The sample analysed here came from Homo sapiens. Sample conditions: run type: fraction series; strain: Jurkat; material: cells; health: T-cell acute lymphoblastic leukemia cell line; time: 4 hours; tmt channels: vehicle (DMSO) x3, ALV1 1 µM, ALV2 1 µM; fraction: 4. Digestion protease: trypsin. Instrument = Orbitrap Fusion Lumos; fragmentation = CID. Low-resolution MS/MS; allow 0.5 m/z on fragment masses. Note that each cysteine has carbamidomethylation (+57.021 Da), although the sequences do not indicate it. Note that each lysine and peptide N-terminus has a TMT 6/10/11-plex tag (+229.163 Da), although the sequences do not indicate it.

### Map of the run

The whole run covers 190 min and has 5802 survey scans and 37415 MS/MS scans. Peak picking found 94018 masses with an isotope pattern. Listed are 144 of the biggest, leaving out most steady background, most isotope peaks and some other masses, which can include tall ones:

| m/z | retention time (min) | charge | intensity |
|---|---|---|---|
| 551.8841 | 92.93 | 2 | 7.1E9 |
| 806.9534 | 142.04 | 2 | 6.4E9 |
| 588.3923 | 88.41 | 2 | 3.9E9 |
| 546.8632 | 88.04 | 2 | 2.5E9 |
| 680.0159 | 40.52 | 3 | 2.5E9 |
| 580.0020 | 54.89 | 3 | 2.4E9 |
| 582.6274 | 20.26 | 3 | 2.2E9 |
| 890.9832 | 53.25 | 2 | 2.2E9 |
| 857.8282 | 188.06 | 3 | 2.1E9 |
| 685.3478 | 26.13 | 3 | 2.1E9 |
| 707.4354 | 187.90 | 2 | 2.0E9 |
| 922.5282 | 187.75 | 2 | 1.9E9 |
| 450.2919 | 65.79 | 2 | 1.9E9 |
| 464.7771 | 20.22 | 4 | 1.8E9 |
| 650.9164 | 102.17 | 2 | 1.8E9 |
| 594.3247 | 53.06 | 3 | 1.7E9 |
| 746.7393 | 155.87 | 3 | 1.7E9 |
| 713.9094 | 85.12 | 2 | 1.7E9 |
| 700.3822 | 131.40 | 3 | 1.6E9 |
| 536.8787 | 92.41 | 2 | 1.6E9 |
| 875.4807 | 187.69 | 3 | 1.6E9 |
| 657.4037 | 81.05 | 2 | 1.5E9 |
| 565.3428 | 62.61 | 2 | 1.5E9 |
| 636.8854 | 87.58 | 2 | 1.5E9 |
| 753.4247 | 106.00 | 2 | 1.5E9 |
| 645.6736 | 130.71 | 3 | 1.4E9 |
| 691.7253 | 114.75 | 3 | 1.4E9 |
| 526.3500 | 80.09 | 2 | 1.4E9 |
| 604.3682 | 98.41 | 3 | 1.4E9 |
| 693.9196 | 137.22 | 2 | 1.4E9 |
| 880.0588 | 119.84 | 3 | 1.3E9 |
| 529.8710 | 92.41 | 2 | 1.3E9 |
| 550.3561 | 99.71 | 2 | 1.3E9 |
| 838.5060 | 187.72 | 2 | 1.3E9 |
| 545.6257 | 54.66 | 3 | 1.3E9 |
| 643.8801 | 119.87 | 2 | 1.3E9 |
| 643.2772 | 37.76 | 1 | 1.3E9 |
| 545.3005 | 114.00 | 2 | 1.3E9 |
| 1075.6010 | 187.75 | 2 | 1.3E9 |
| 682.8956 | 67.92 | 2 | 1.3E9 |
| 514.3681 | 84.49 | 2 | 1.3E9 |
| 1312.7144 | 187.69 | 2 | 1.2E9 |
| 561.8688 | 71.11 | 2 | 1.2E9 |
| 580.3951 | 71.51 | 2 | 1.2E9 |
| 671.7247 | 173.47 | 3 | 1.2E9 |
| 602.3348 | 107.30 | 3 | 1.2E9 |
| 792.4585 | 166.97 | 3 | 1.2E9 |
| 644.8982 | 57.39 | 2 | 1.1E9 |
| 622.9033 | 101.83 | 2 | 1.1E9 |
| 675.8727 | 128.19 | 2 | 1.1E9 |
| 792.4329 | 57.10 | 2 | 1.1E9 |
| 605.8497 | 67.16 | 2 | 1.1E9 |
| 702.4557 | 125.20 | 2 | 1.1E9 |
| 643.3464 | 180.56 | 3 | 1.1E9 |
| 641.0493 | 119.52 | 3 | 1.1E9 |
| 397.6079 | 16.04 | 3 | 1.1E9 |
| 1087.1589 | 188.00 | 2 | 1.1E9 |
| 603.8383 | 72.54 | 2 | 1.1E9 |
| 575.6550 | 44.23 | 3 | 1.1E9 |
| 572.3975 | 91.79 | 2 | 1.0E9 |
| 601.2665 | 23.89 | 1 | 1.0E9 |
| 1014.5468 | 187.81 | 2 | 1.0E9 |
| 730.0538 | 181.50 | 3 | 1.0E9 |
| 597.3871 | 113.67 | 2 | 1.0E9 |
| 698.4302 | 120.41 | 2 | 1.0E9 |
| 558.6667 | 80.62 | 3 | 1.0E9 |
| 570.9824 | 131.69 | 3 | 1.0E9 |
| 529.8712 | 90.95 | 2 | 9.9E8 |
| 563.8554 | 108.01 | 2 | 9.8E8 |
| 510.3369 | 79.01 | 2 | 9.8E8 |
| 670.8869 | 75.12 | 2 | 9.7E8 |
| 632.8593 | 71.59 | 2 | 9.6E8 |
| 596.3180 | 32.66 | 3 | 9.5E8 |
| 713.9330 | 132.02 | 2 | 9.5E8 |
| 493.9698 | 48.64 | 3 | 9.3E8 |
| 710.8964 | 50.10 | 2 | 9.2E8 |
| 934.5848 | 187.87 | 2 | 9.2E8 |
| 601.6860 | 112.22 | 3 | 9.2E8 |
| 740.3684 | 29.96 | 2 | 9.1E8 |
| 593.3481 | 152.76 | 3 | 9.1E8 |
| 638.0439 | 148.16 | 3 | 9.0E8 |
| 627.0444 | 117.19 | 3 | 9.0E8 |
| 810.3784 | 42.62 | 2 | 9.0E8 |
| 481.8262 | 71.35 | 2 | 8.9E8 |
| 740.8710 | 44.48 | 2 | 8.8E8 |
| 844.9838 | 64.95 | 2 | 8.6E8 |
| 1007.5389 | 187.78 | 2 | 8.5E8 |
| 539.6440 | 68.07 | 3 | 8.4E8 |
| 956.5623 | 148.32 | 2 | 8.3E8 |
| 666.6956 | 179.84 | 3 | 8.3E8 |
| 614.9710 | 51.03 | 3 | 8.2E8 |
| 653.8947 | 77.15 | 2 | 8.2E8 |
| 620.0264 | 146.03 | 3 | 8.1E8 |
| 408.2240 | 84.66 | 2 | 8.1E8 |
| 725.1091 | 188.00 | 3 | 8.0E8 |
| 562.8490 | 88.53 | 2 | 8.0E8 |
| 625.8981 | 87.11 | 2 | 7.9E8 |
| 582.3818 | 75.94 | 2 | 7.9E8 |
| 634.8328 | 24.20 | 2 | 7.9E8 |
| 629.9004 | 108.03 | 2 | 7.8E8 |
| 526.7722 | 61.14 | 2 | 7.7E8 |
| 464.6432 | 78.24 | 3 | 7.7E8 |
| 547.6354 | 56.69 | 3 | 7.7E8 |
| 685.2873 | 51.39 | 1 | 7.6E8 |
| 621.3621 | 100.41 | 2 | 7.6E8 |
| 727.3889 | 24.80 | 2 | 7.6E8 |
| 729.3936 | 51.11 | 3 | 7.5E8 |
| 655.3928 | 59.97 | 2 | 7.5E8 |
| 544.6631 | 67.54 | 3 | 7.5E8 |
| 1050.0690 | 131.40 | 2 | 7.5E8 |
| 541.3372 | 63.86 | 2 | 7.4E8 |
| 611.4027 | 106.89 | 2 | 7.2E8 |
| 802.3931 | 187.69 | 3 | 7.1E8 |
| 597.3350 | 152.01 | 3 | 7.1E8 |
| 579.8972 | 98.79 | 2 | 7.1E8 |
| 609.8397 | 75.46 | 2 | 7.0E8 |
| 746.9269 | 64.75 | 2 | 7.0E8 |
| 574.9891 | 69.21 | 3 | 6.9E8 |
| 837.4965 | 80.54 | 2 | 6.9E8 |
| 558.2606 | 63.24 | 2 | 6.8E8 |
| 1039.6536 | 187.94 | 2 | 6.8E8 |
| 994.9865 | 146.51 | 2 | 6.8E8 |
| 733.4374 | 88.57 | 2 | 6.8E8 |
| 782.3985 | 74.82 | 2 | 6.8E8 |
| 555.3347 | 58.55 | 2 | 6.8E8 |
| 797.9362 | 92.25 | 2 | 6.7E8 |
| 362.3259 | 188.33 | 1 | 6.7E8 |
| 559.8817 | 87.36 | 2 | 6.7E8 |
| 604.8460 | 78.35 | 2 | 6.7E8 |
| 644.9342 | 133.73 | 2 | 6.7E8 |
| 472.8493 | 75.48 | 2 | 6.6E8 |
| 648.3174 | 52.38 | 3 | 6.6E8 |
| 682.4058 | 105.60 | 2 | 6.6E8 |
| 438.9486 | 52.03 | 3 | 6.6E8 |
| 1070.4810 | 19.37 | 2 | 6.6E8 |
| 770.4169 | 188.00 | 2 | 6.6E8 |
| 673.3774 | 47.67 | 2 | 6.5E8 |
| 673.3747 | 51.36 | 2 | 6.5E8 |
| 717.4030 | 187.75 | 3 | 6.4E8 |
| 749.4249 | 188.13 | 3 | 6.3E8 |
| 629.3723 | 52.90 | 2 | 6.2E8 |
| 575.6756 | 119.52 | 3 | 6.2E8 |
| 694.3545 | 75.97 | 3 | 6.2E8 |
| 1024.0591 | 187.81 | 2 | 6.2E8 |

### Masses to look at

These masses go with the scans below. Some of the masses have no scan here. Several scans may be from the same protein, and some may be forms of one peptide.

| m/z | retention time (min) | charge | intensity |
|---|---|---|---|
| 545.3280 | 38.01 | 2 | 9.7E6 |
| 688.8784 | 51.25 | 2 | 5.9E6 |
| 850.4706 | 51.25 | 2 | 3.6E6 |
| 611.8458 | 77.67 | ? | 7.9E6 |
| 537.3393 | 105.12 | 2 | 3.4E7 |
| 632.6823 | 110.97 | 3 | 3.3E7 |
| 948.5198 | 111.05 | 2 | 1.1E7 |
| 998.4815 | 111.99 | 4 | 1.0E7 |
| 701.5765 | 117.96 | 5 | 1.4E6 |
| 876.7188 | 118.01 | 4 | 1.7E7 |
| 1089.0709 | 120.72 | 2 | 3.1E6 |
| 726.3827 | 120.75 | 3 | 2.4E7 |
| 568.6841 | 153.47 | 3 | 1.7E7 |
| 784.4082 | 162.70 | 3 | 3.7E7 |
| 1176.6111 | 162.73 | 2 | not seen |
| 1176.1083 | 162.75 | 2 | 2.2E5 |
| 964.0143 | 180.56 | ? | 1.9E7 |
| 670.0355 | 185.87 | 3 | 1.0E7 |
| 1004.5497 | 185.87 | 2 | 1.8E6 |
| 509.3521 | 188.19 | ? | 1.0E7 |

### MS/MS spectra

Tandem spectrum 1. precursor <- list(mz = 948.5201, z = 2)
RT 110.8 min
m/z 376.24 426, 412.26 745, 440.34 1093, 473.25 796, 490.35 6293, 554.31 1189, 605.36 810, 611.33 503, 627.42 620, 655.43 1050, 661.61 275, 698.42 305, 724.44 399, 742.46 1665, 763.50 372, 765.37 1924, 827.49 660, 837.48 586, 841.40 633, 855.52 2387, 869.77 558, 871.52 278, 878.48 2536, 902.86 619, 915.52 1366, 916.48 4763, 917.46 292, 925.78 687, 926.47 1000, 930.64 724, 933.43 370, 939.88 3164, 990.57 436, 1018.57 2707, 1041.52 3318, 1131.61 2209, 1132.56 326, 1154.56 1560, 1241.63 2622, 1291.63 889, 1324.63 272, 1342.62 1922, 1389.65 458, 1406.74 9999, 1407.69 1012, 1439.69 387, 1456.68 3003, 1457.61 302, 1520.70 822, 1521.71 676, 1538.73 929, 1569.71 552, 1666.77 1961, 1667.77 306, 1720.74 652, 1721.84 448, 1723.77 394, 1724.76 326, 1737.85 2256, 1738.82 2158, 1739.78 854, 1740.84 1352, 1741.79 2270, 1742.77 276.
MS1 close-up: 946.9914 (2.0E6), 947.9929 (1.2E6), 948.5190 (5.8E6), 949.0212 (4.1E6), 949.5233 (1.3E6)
What it could be: {"PINTSLYLCDNK": 0.99}
Source protein: Eukaryotic peptide chain release factor subunit 1 (ETF1, P62495)
Identified fragments:
| m/z | ion |
|---|---|
| 376.24 | y1 |
| 490.35 | y2 |
| 605.36 | y3 |
| 765.37 | y4 |
| 878.48 | y5 |
| 1041.52 | y6 |
| 1154.56 | y7 |
| 1241.63 | y8 |
| 1342.62 | y9 |
| 1456.68 | y10 |
| 1569.71 | y11 |
| 440.34 | b2 |
| 554.31 | b3 |
| 655.43 | b4 |
| 742.46 | b5 |
| 855.52 | b6 |
| 1018.57 | b7 |
| 1131.61 | b8 |
| 1291.63 | b9 |
| 1406.74 | b10 |
| 1520.70 | b11 |
| 473.25 | y2-NH3 |
| 1324.63 | y9-H2O |
| 1439.69 | y10-NH3 |
| 724.44 | b5-H2O |
| 837.48 | b6-H2O |
| 1389.65 | b10-NH3 |
| 412.26 | a2 |
| 627.42 | a4 |
| 827.49 | a6 |
| 990.57 | a7 |
| 939.88 | prec-H2O++ |
| 1132.56 | b8 isotope |
| 1407.69 | b10 isotope |
| 1457.61 | y10 isotope |
| 1521.71 | b11 isotope |

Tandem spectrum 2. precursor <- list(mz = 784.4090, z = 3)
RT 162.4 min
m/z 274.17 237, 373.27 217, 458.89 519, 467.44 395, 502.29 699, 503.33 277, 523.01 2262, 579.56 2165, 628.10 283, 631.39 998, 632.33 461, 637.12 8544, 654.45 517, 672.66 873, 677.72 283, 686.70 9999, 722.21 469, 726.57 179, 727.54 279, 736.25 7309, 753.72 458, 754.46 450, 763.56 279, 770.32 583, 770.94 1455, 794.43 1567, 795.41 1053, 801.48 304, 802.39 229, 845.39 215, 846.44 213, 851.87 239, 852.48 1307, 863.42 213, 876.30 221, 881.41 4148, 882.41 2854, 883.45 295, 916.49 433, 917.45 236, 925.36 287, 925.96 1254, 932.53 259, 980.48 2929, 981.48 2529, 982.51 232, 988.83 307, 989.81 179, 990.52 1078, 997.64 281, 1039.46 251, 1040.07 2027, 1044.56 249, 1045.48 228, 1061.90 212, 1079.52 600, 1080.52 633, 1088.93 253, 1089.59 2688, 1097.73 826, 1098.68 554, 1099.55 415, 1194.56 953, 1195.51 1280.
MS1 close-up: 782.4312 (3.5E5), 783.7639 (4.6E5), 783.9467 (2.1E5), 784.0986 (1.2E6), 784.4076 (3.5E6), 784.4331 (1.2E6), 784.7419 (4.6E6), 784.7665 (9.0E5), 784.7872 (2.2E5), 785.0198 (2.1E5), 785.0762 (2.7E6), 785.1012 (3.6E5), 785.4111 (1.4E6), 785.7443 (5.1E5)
What it could be: {"HSSIFDQLDVVSYEEVVR": 0.99}
Source protein: 55 kDa erythrocyte membrane protein (MPP1, Q00013)
Identified fragments:
| m/z | ion |
|---|---|
| 274.17 | y2 |
| 373.27 | y3 |
| 502.29 | y4 |
| 631.39 | y5 |
| 794.43 | y6 |
| 881.41 | y7 |
| 980.48 | y8 |
| 1079.52 | y9 |
| 1194.56 | y10 |
| 801.48 | b5 |
| 916.49 | b6 |
| 1044.56 | b7 |
| 523.01 | b7++ |
| 579.56 | b8++ |
| 637.12 | b9++ |
| 686.70 | b10++ |
| 736.25 | b11++ |
| 925.96 | b14++ |
| 1039.46 | b16++ |
| 863.42 | y7-H2O |
| 503.33 | y4 isotope |
| 632.33 | y5 isotope |
| 882.41 | y7 isotope |
| 917.45 | b6 isotope |

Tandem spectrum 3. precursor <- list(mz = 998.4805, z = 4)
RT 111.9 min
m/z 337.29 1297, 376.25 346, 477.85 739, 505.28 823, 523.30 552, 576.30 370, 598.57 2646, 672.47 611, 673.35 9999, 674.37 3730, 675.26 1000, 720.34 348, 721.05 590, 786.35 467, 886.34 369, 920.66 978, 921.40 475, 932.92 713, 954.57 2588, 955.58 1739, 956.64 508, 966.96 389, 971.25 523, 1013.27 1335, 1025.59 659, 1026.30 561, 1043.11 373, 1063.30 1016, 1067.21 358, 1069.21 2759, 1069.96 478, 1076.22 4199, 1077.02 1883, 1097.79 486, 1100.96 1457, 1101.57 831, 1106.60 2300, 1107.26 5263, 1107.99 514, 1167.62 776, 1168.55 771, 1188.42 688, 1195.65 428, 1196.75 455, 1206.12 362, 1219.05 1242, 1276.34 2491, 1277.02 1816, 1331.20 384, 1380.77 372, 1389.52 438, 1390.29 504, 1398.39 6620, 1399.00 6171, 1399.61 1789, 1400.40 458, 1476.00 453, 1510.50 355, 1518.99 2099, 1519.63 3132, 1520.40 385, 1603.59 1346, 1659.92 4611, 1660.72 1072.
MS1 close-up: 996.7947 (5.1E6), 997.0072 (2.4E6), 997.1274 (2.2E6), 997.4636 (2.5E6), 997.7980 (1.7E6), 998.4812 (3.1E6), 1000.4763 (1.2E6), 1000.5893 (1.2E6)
What it could be: {"DFCVHGGAGGGAGSSGGSSSQTPSTDPFPGSPAIPAEK with an M+1 precursor": 0.55, "DFCVHGGAGGGAGSSGGSSSQ(deam)TPSTDPFPGSPAIPAEK": 0.25}
Source protein: Integrator complex subunit 5 (INTS5, Q6P9B9), if the peptide is right
Identified fragments for the first candidate:
| m/z | ion |
|---|---|
| 376.25 | y1 |
| 505.28 | y2 |
| 576.30 | y3 |
| 673.35 | y4 |
| 337.29 | y4++ |
| 786.35 | y5 |
| 954.57 | y7 |
| 477.85 | y7++ |
| 1195.65 | y10 |
| 598.57 | y10++ |
| 720.34 | y12++ |
| 920.66 | y16++ |
| 971.25 | y17++ |
| 1603.59 | b16 |
| 1025.59 | b21++ |
| 1076.22 | b22++ |
| 1276.34 | b26++ |
| 1398.39 | b28++ |
| 1518.99 | b31++ |
| 674.37 | y4 isotope |
| 955.58 | y7 isotope |

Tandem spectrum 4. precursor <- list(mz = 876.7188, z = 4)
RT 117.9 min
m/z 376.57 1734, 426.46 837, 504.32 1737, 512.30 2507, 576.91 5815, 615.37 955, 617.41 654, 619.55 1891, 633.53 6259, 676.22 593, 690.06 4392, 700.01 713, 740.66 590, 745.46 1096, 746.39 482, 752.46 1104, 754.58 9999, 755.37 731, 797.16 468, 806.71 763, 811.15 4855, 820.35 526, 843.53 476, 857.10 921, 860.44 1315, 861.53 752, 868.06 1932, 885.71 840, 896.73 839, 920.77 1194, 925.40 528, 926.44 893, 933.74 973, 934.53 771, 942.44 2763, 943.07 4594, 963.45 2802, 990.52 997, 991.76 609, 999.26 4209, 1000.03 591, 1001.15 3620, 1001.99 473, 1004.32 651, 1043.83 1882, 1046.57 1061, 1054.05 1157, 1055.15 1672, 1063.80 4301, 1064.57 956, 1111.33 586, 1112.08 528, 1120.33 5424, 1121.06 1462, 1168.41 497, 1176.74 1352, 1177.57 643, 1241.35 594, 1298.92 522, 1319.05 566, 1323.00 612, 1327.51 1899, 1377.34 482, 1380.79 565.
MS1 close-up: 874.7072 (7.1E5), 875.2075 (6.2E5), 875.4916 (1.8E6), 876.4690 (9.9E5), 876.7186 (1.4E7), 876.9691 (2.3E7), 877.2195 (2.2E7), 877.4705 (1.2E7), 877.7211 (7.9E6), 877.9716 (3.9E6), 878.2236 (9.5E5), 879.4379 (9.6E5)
What it could be: {"QGSLHVGDEILEINGTNVTNHSVDQLQK": 0.99}
Source protein: 55 kDa erythrocyte membrane protein (MPP1, Q00013)
Identified fragments:
| m/z | ion |
|---|---|
| 504.32 | y2 |
| 617.41 | y3 |
| 745.46 | y4 |
| 860.44 | y5 |
| 1046.57 | y7 |
| 700.01 | y10++ |
| 806.71 | y12++ |
| 857.10 | y13++ |
| 885.71 | y14++ |
| 999.26 | y16++ |
| 1063.80 | y17++ |
| 1120.33 | y18++ |
| 1176.74 | y19++ |
| 1241.35 | y20++ |
| 1298.92 | y21++ |
| 1327.51 | y22++ |
| 615.37 | b4 |
| 752.46 | b5 |
| 426.46 | b6++ |
| 512.30 | b8++ |
| 576.91 | b9++ |
| 633.53 | b10++ |
| 690.06 | b11++ |
| 754.58 | b12++ |
| 811.15 | b13++ |
| 868.06 | b14++ |
| 896.73 | b15++ |
| 1004.32 | b17++ |
| 1054.05 | b18++ |
| 1323.00 | b23++ |
| 920.77 | b24+++ |
| 963.45 | b25+++ |
| 1001.15 | b26+++ |
| 376.57 | b5++ or y1 |
| 942.44 | y15++ or y6-NH3 |
| 990.52 | y16-NH3++ or y16-H2O++ |
| 1043.83 | b27+++ or y27-H2O+++ |
| 746.39 | y4 isotope |
| 861.53 | y5 isotope |

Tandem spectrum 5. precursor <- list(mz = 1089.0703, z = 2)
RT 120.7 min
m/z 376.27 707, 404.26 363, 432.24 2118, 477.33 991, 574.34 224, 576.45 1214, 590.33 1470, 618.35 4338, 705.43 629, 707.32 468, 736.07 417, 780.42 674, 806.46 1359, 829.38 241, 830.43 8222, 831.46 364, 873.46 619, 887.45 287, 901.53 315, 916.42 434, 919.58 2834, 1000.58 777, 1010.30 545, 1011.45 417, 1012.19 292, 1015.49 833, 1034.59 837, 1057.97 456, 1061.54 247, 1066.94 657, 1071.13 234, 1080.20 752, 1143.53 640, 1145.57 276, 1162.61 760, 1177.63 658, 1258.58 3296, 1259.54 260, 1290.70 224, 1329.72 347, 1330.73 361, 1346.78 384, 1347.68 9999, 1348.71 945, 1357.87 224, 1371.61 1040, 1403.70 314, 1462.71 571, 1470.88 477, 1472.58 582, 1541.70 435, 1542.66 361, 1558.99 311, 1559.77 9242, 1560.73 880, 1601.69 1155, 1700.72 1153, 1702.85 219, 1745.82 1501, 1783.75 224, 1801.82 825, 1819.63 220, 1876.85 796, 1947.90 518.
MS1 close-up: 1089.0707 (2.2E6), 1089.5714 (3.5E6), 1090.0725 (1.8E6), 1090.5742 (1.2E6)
What it could be: {"AMWPDGQQDITEVTK": 0.99}
Source protein: Unconventional myosin-Ig (MYO1G, B0I1T2)
Identified fragments:
| m/z | ion |
|---|---|
| 376.27 | y1 |
| 477.33 | y2 |
| 576.45 | y3 |
| 705.43 | y4 |
| 806.46 | y5 |
| 919.58 | y6 |
| 1034.59 | y7 |
| 1162.61 | y8 |
| 1290.70 | y9 |
| 1347.68 | y10 |
| 1462.71 | y11 |
| 1559.77 | y12 |
| 780.42 | y12++ |
| 1745.82 | y13 |
| 873.46 | y13++ |
| 1876.85 | y14 |
| 432.24 | b2 |
| 618.35 | b3 |
| 830.43 | b5 |
| 887.45 | b6 |
| 1015.49 | b7 |
| 1143.53 | b8 |
| 1258.58 | b9 |
| 1371.61 | b10 |
| 1472.58 | b11 |
| 1601.69 | b12 |
| 1700.72 | b13 |
| 1801.82 | b14 |
| 901.53 | y6-H2O |
| 1145.57 | y8-NH3 |
| 1329.72 | y10-H2O |
| 1330.73 | y10-NH3 |
| 1541.70 | y12-H2O |
| 1783.75 | b14-H2O |
| 404.26 | a2 |
| 590.33 | a3 |
| 1080.20 | prec-H2O++ |
| 831.46 | b5 isotope |
| 1259.54 | b9 isotope |
| 1348.71 | y10 isotope |
| 1542.66 | y12-H2O isotope |
| 1560.73 | y12 isotope |

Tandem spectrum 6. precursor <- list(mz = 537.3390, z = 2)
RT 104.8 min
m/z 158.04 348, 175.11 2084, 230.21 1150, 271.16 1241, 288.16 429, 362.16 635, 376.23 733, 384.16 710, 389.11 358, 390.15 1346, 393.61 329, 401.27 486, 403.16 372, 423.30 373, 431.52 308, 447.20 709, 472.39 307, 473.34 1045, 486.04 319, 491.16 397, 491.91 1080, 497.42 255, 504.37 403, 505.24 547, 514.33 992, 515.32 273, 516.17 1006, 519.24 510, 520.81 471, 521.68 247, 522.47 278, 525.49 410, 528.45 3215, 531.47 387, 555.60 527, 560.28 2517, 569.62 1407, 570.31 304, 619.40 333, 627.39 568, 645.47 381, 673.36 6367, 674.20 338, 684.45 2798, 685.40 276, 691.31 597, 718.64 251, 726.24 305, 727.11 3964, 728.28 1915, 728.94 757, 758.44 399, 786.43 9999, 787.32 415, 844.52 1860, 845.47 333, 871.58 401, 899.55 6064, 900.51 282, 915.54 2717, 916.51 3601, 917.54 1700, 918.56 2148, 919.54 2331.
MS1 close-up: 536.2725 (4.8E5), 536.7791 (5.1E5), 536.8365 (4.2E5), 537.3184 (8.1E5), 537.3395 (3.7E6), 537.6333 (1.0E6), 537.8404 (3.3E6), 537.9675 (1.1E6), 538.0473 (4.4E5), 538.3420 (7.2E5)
What it could be: {"CGLLLLR": 0.99}
Source protein: Integrator complex subunit 5 (INTS5, Q6P9B9)
Identified fragments:
| m/z | ion |
|---|---|
| 175.11 | y1 |
| 288.16 | y2 |
| 401.27 | y3 |
| 514.33 | y4 |
| 627.39 | y5 |
| 684.45 | y6 |
| 390.15 | b1 |
| 447.20 | b2 |
| 560.28 | b3 |
| 673.36 | b4 |
| 786.43 | b5 |
| 899.55 | b6 |
| 158.04 | y1-NH3 |
| 271.16 | y2-NH3 |
| 497.42 | y4-NH3 |
| 362.16 | a1 |
| 758.44 | a5 |
| 871.58 | a6 |
| 528.45 | prec-H2O++ |
| 515.32 | y4 isotope |
| 674.20 | b4 isotope |
| 685.40 | y6 isotope |
| 787.32 | b5 isotope |
| 900.51 | b6 isotope |

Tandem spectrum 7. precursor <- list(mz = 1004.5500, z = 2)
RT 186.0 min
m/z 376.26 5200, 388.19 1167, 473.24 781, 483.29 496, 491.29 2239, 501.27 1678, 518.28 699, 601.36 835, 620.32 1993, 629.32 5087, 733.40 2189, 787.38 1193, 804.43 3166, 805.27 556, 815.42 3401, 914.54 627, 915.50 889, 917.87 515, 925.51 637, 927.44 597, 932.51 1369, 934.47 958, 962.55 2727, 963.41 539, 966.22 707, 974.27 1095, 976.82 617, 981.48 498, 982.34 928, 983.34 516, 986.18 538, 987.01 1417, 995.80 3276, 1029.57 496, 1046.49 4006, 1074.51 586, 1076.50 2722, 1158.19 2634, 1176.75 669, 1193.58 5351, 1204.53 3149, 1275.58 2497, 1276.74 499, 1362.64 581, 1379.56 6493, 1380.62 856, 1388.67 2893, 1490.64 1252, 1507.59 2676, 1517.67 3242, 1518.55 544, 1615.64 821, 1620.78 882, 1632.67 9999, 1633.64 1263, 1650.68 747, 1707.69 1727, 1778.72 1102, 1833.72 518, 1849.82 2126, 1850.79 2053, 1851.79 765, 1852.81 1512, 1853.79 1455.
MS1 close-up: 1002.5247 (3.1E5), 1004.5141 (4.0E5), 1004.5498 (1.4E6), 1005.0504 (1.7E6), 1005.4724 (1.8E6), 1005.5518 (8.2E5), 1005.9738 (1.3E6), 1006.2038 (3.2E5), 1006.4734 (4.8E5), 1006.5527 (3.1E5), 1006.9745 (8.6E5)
What it could be: {"ASLQWFNQALEDK": 0.99}
Source protein: Nuclear envelope pore membrane protein POM 121 (POM121, Q96HA1) (or a close relative)
Identified fragments:
| m/z | ion |
|---|---|
| 376.26 | y1 |
| 491.29 | y2 |
| 620.32 | y3 |
| 733.40 | y4 |
| 804.43 | y5 |
| 932.51 | y6 |
| 1046.49 | y7 |
| 1193.58 | y8 |
| 1379.56 | y9 |
| 1507.59 | y10 |
| 1620.78 | y11 |
| 1707.69 | y12 |
| 388.19 | b2 |
| 501.27 | b3 |
| 629.32 | b4 |
| 815.42 | b5 |
| 962.55 | b6 |
| 1076.50 | b7 |
| 1204.53 | b8 |
| 1275.58 | b9 |
| 1388.67 | b10 |
| 1517.67 | b11 |
| 1632.67 | b12 |
| 914.54 | y6-H2O |
| 915.50 | y6-NH3 |
| 1029.57 | y7-NH3 |
| 1362.64 | y9-NH3 |
| 1490.64 | y10-NH3 |
| 483.29 | b3-H2O |
| 1615.64 | b12-NH3 |
| 601.36 | a4 |
| 934.47 | a6 |
| 787.38 | a5 or y5-NH3 |
| 995.80 | prec-H2O++ |
| 805.27 | y5 isotope |
| 963.41 | b6 isotope |
| 1276.74 | b9 isotope |
| 1380.62 | y9 isotope |
| 1518.55 | b11 isotope |
| 1633.64 | b12 isotope |

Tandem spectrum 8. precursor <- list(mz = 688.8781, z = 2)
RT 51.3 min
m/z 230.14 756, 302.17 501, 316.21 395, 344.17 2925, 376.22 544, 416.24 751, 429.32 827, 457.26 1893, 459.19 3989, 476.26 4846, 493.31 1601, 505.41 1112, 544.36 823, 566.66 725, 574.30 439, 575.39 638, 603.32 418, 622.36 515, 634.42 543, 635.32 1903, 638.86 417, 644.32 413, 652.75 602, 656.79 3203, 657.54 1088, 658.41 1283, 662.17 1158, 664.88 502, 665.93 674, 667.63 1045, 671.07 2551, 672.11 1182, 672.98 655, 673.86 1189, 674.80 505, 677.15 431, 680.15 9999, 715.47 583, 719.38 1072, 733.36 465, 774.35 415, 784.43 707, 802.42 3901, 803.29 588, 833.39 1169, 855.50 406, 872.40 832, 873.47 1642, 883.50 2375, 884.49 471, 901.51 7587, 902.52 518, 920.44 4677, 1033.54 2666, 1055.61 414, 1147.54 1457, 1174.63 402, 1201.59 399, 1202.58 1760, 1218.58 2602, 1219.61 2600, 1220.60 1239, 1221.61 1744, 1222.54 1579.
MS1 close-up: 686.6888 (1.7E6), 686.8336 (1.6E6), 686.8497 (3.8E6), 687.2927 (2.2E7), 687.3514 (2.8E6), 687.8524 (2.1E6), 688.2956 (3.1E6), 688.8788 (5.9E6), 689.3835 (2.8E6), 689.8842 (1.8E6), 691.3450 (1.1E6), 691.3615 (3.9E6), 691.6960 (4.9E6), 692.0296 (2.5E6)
What it could be: {"NLSNGSVPGFR": 0.99}
Source protein: PHD and RING finger domain-containing protein 1 (PHRF1, Q9P1Y6)
Identified fragments:
| m/z | ion |
|---|---|
| 476.26 | y4 |
| 575.39 | y5 |
| 719.38 | y7 |
| 833.39 | y8 |
| 920.44 | y9 |
| 1033.54 | y10 |
| 344.17 | b1 |
| 457.26 | b2 |
| 544.36 | b3 |
| 658.41 | b4 |
| 715.47 | b5 |
| 802.42 | b6 |
| 901.51 | b7 |
| 1055.61 | b9 |
| 1202.58 | b10 |
| 459.19 | y4-NH3 |
| 644.32 | y6-H2O |
| 784.43 | b6-H2O |
| 883.50 | b7-H2O |
| 316.21 | a1 |
| 429.32 | a2 |
| 774.35 | a6 |
| 873.47 | a7 |
| 1174.63 | a10 |
| 680.15 | prec-H2O++ |
| 803.29 | b6 isotope |

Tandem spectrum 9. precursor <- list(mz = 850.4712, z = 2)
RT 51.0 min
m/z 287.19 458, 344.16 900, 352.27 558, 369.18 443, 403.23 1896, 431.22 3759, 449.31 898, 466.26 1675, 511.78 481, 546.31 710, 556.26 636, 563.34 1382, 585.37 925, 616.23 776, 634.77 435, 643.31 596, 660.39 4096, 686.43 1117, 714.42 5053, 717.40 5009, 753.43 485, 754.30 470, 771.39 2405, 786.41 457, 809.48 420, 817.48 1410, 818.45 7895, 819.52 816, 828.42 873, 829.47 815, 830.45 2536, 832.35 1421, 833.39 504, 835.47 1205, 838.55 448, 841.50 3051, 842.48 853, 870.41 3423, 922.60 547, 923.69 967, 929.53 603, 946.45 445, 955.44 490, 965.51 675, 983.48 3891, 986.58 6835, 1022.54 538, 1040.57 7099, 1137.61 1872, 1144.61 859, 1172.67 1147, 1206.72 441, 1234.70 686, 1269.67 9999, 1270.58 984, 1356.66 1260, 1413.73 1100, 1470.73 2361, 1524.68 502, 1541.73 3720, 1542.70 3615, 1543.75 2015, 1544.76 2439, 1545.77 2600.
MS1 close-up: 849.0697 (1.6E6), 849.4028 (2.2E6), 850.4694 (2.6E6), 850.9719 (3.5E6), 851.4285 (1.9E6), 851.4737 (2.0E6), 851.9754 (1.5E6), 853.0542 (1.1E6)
What it could be: {"GGSPGEGVLGPPPPPR": 0.99}
Source protein: Integrator complex subunit 5 (INTS5, Q6P9B9)
Identified fragments:
| m/z | ion |
|---|---|
| 369.18 | y3 |
| 466.26 | y4 |
| 563.34 | y5 |
| 660.39 | y6 |
| 717.40 | y7 |
| 830.45 | y8 |
| 929.53 | y9 |
| 986.58 | y10 |
| 1172.67 | y12 |
| 1269.67 | y13 |
| 1356.66 | y14 |
| 1413.73 | y15 |
| 287.19 | b1 |
| 344.16 | b2 |
| 431.22 | b3 |
| 585.37 | b5 |
| 714.42 | b6 |
| 771.39 | b7 |
| 870.41 | b8 |
| 983.48 | b9 |
| 1040.57 | b10 |
| 1137.61 | b11 |
| 1234.70 | b12 |
| 352.27 | y3-NH3 |
| 449.31 | y4-NH3 |
| 546.31 | y5-NH3 |
| 643.31 | y6-NH3 |
| 753.43 | b7-H2O |
| 965.51 | b9-H2O |
| 1022.54 | b10-H2O |
| 403.23 | a3 |
| 686.43 | a6 |
| 955.44 | a9 |
| 1206.72 | a12 |
| 841.50 | prec-H2O++ |
| 1270.58 | y13 isotope |

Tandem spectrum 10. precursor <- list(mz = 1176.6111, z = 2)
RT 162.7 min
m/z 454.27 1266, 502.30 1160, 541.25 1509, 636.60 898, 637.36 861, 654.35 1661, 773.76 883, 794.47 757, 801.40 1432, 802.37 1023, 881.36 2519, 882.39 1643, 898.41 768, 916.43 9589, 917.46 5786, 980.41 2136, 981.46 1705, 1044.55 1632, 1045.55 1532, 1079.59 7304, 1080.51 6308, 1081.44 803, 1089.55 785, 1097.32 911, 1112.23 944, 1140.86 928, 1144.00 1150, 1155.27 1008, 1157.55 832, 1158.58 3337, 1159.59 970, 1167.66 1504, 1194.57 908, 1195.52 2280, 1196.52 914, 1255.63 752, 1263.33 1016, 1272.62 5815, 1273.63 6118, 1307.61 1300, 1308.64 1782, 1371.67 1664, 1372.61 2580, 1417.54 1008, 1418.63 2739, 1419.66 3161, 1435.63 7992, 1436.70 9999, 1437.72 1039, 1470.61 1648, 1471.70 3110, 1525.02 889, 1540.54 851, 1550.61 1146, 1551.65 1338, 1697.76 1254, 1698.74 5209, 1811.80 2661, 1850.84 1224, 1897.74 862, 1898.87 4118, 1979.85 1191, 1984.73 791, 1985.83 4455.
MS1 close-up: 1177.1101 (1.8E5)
Compared with scan 2, this peptide measures about 1.00 Da heavier. Shared peaks include scan 2's b5, b6, y4, y6, y7, y8, y9 and y10.
What it could be: {"HSSIFDQ(deam)LDVVSYEEVVR": 0.85}
Source protein: 55 kDa erythrocyte membrane protein (MPP1, Q00013)
Identified fragments:
| m/z | ion |
|---|---|
| 502.30 | y4 |
| 794.47 | y6 |
| 881.36 | y7 |
| 980.41 | y8 |
| 1079.59 | y9 |
| 1194.57 | y10 |
| 1307.61 | y11 |
| 1436.70 | y12 |
| 1551.65 | y13 |
| 1698.74 | y14 |
| 1811.80 | y15 |
| 1898.87 | y16 |
| 1985.83 | y17 |
| 454.27 | b2 |
| 541.25 | b3 |
| 654.35 | b4 |
| 801.40 | b5 |
| 916.43 | b6 |
| 1158.58 | b8 |
| 1273.63 | b9 |
| 1372.61 | b10 |
| 1471.70 | b11 |
| 1850.84 | b14 |
| 1979.85 | b15 |
| 1089.55 | b17++ |
| 1418.63 | y12-H2O |
| 1419.66 | y12-NH3 |
| 898.41 | b6-H2O |
| 1255.63 | b9-H2O |
| 1167.66 | prec-H2O++ |
| 882.39 | y7 isotope |
| 917.46 | b6 isotope |
| 981.46 | y8 isotope |
| 1080.51 | y9 isotope |
| 1159.59 | b8 isotope |
| 1437.72 | y12 isotope |

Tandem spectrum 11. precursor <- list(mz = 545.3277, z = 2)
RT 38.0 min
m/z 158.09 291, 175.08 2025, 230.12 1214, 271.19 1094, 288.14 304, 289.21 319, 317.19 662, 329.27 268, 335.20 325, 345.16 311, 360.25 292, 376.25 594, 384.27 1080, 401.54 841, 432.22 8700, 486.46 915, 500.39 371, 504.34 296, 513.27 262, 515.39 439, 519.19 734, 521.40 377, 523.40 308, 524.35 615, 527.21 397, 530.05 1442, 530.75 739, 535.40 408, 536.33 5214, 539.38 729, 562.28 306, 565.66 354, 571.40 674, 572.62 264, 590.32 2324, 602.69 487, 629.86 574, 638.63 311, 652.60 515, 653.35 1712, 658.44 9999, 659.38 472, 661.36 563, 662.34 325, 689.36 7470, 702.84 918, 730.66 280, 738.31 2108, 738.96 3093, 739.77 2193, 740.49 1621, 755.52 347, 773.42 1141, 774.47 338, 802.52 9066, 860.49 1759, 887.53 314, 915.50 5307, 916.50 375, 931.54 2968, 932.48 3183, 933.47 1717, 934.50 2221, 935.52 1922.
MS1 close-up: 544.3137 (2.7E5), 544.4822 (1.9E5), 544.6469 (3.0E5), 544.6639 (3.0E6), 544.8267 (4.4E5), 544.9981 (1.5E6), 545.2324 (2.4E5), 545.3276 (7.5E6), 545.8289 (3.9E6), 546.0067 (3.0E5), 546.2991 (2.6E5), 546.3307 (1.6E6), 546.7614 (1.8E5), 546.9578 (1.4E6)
What it could be: {"SDSAVLLR": 0.99}
Source protein: Integrin alpha-4 (ITGA4, P13612)
Identified fragments:
| m/z | ion |
|---|---|
| 175.08 | y1 |
| 288.14 | y2 |
| 500.39 | y4 |
| 571.40 | y5 |
| 658.44 | y6 |
| 773.42 | y7 |
| 317.19 | b1 |
| 432.22 | b2 |
| 519.19 | b3 |
| 590.32 | b4 |
| 689.36 | b5 |
| 802.52 | b6 |
| 915.50 | b7 |
| 158.09 | y1-NH3 |
| 271.19 | y2-NH3 |
| 384.27 | y3-NH3 |
| 755.52 | y7-H2O |
| 289.21 | a1 |
| 562.28 | a4 |
| 661.36 | a5 |
| 887.53 | a7 |
| 536.33 | prec-H2O++ |
| 659.38 | y6 isotope |
| 916.50 | b7 isotope |

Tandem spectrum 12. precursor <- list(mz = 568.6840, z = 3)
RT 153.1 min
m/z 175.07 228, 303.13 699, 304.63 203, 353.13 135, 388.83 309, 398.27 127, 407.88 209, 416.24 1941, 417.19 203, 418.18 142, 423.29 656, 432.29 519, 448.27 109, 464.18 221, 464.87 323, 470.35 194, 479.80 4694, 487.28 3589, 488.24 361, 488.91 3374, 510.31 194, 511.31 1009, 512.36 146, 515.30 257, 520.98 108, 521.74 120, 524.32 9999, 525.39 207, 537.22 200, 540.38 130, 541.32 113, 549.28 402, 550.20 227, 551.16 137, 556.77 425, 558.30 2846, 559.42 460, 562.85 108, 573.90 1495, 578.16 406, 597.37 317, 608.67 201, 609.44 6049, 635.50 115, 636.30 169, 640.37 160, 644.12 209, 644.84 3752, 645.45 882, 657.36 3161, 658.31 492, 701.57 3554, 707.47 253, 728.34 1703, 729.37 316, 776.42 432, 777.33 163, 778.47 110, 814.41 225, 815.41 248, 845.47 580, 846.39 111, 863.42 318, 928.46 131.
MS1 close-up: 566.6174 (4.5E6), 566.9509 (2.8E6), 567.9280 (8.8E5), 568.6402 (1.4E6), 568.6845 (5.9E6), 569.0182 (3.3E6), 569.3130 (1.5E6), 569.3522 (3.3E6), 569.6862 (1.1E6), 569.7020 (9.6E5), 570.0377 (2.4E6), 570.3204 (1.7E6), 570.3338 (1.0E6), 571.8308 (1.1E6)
What it could be: {"PALPPASLAVAAIQR": 0.99}
Source protein: PHD and RING finger domain-containing protein 1 (PHRF1, Q9P1Y6)
Identified fragments:
| m/z | ion |
|---|---|
| 175.07 | y1 |
| 303.13 | y2 |
| 416.24 | y3 |
| 487.28 | y4 |
| 558.30 | y5 |
| 657.36 | y6 |
| 728.34 | y7 |
| 464.87 | y9++ |
| 597.37 | y12++ |
| 511.31 | b3 |
| 776.42 | b6 |
| 863.42 | b7 |
| 432.29 | b7++ |
| 488.91 | b8++ |
| 524.32 | b9++ |
| 573.90 | b10++ |
| 609.44 | b11++ |
| 644.84 | b12++ |
| 701.57 | b13++ |
| 845.47 | b7-H2O |
| 423.29 | b7-H2O++ |
| 479.80 | b8-H2O++ |
| 515.30 | b9-H2O++ |
| 417.19 | y3 isotope |
| 488.24 | y4 isotope |
| 512.36 | b3 isotope |
| 559.42 | y5 isotope |
| 658.31 | y6 isotope |
| 729.37 | y7 isotope |
| 777.33 | b6 isotope |
| 846.39 | b7-H2O isotope |

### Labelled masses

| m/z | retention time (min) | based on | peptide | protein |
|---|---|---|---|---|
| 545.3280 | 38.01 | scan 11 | SDSAVLLR | ITGA4 |
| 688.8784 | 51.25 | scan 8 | NLSNGSVPGFR | PHRF1 |
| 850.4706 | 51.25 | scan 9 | GGSPGEGVLGPPPPPR | INTS5 |
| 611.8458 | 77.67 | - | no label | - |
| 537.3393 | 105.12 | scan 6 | CGLLLLR | INTS5 |
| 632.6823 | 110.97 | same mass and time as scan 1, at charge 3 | PINTSLYLCDNK | ETF1 |
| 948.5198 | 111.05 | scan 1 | PINTSLYLCDNK | ETF1 |
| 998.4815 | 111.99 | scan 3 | DFCVHGGAGGGAGSSGGSSSQTPSTDPFPGSPAIPAEK with an M+1 precursor (uncertain) | INTS5, if the peptide is right |
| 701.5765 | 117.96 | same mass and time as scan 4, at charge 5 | QGSLHVGDEILEINGTNVTNHSVDQLQK | MPP1 |
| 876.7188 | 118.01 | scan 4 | QGSLHVGDEILEINGTNVTNHSVDQLQK | MPP1 |
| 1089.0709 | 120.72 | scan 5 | AMWPDGQQDITEVTK | MYO1G |
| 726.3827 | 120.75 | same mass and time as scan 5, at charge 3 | AMWPDGQQDITEVTK | MYO1G |
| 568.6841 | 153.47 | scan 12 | PALPPASLAVAAIQR | PHRF1 |
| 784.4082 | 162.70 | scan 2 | HSSIFDQLDVVSYEEVVR | MPP1 |
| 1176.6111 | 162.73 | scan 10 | HSSIFDQ(deam)LDVVSYEEVVR | MPP1 |
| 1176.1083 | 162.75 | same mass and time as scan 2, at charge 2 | HSSIFDQLDVVSYEEVVR | MPP1 |
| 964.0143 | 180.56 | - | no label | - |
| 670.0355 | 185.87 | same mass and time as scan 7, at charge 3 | ASLQWFNQALEDK | POM121 (or a close relative) |
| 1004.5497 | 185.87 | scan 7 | ASLQWFNQALEDK | POM121 (or a close relative) |
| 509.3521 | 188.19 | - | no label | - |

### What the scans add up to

- Scans 2, 4 and 10: 2 peptides of 55 kDa erythrocyte membrane protein (MPP1, Q00013). These scans cover residues 108-135 and 259-276 of its 466 residues.
- Scans 6 and 9: 2 peptides of Integrator complex subunit 5 (INTS5, Q6P9B9). These scans cover residues 58-64 and 454-469 of its 1019 residues. Scan 3 may belong here too.
- Scans 8 and 12: 2 peptides of PHD and RING finger domain-containing protein 1 (PHRF1, Q9P1Y6). These scans cover residues 615-625 and 1307-1321 of its 1649 residues.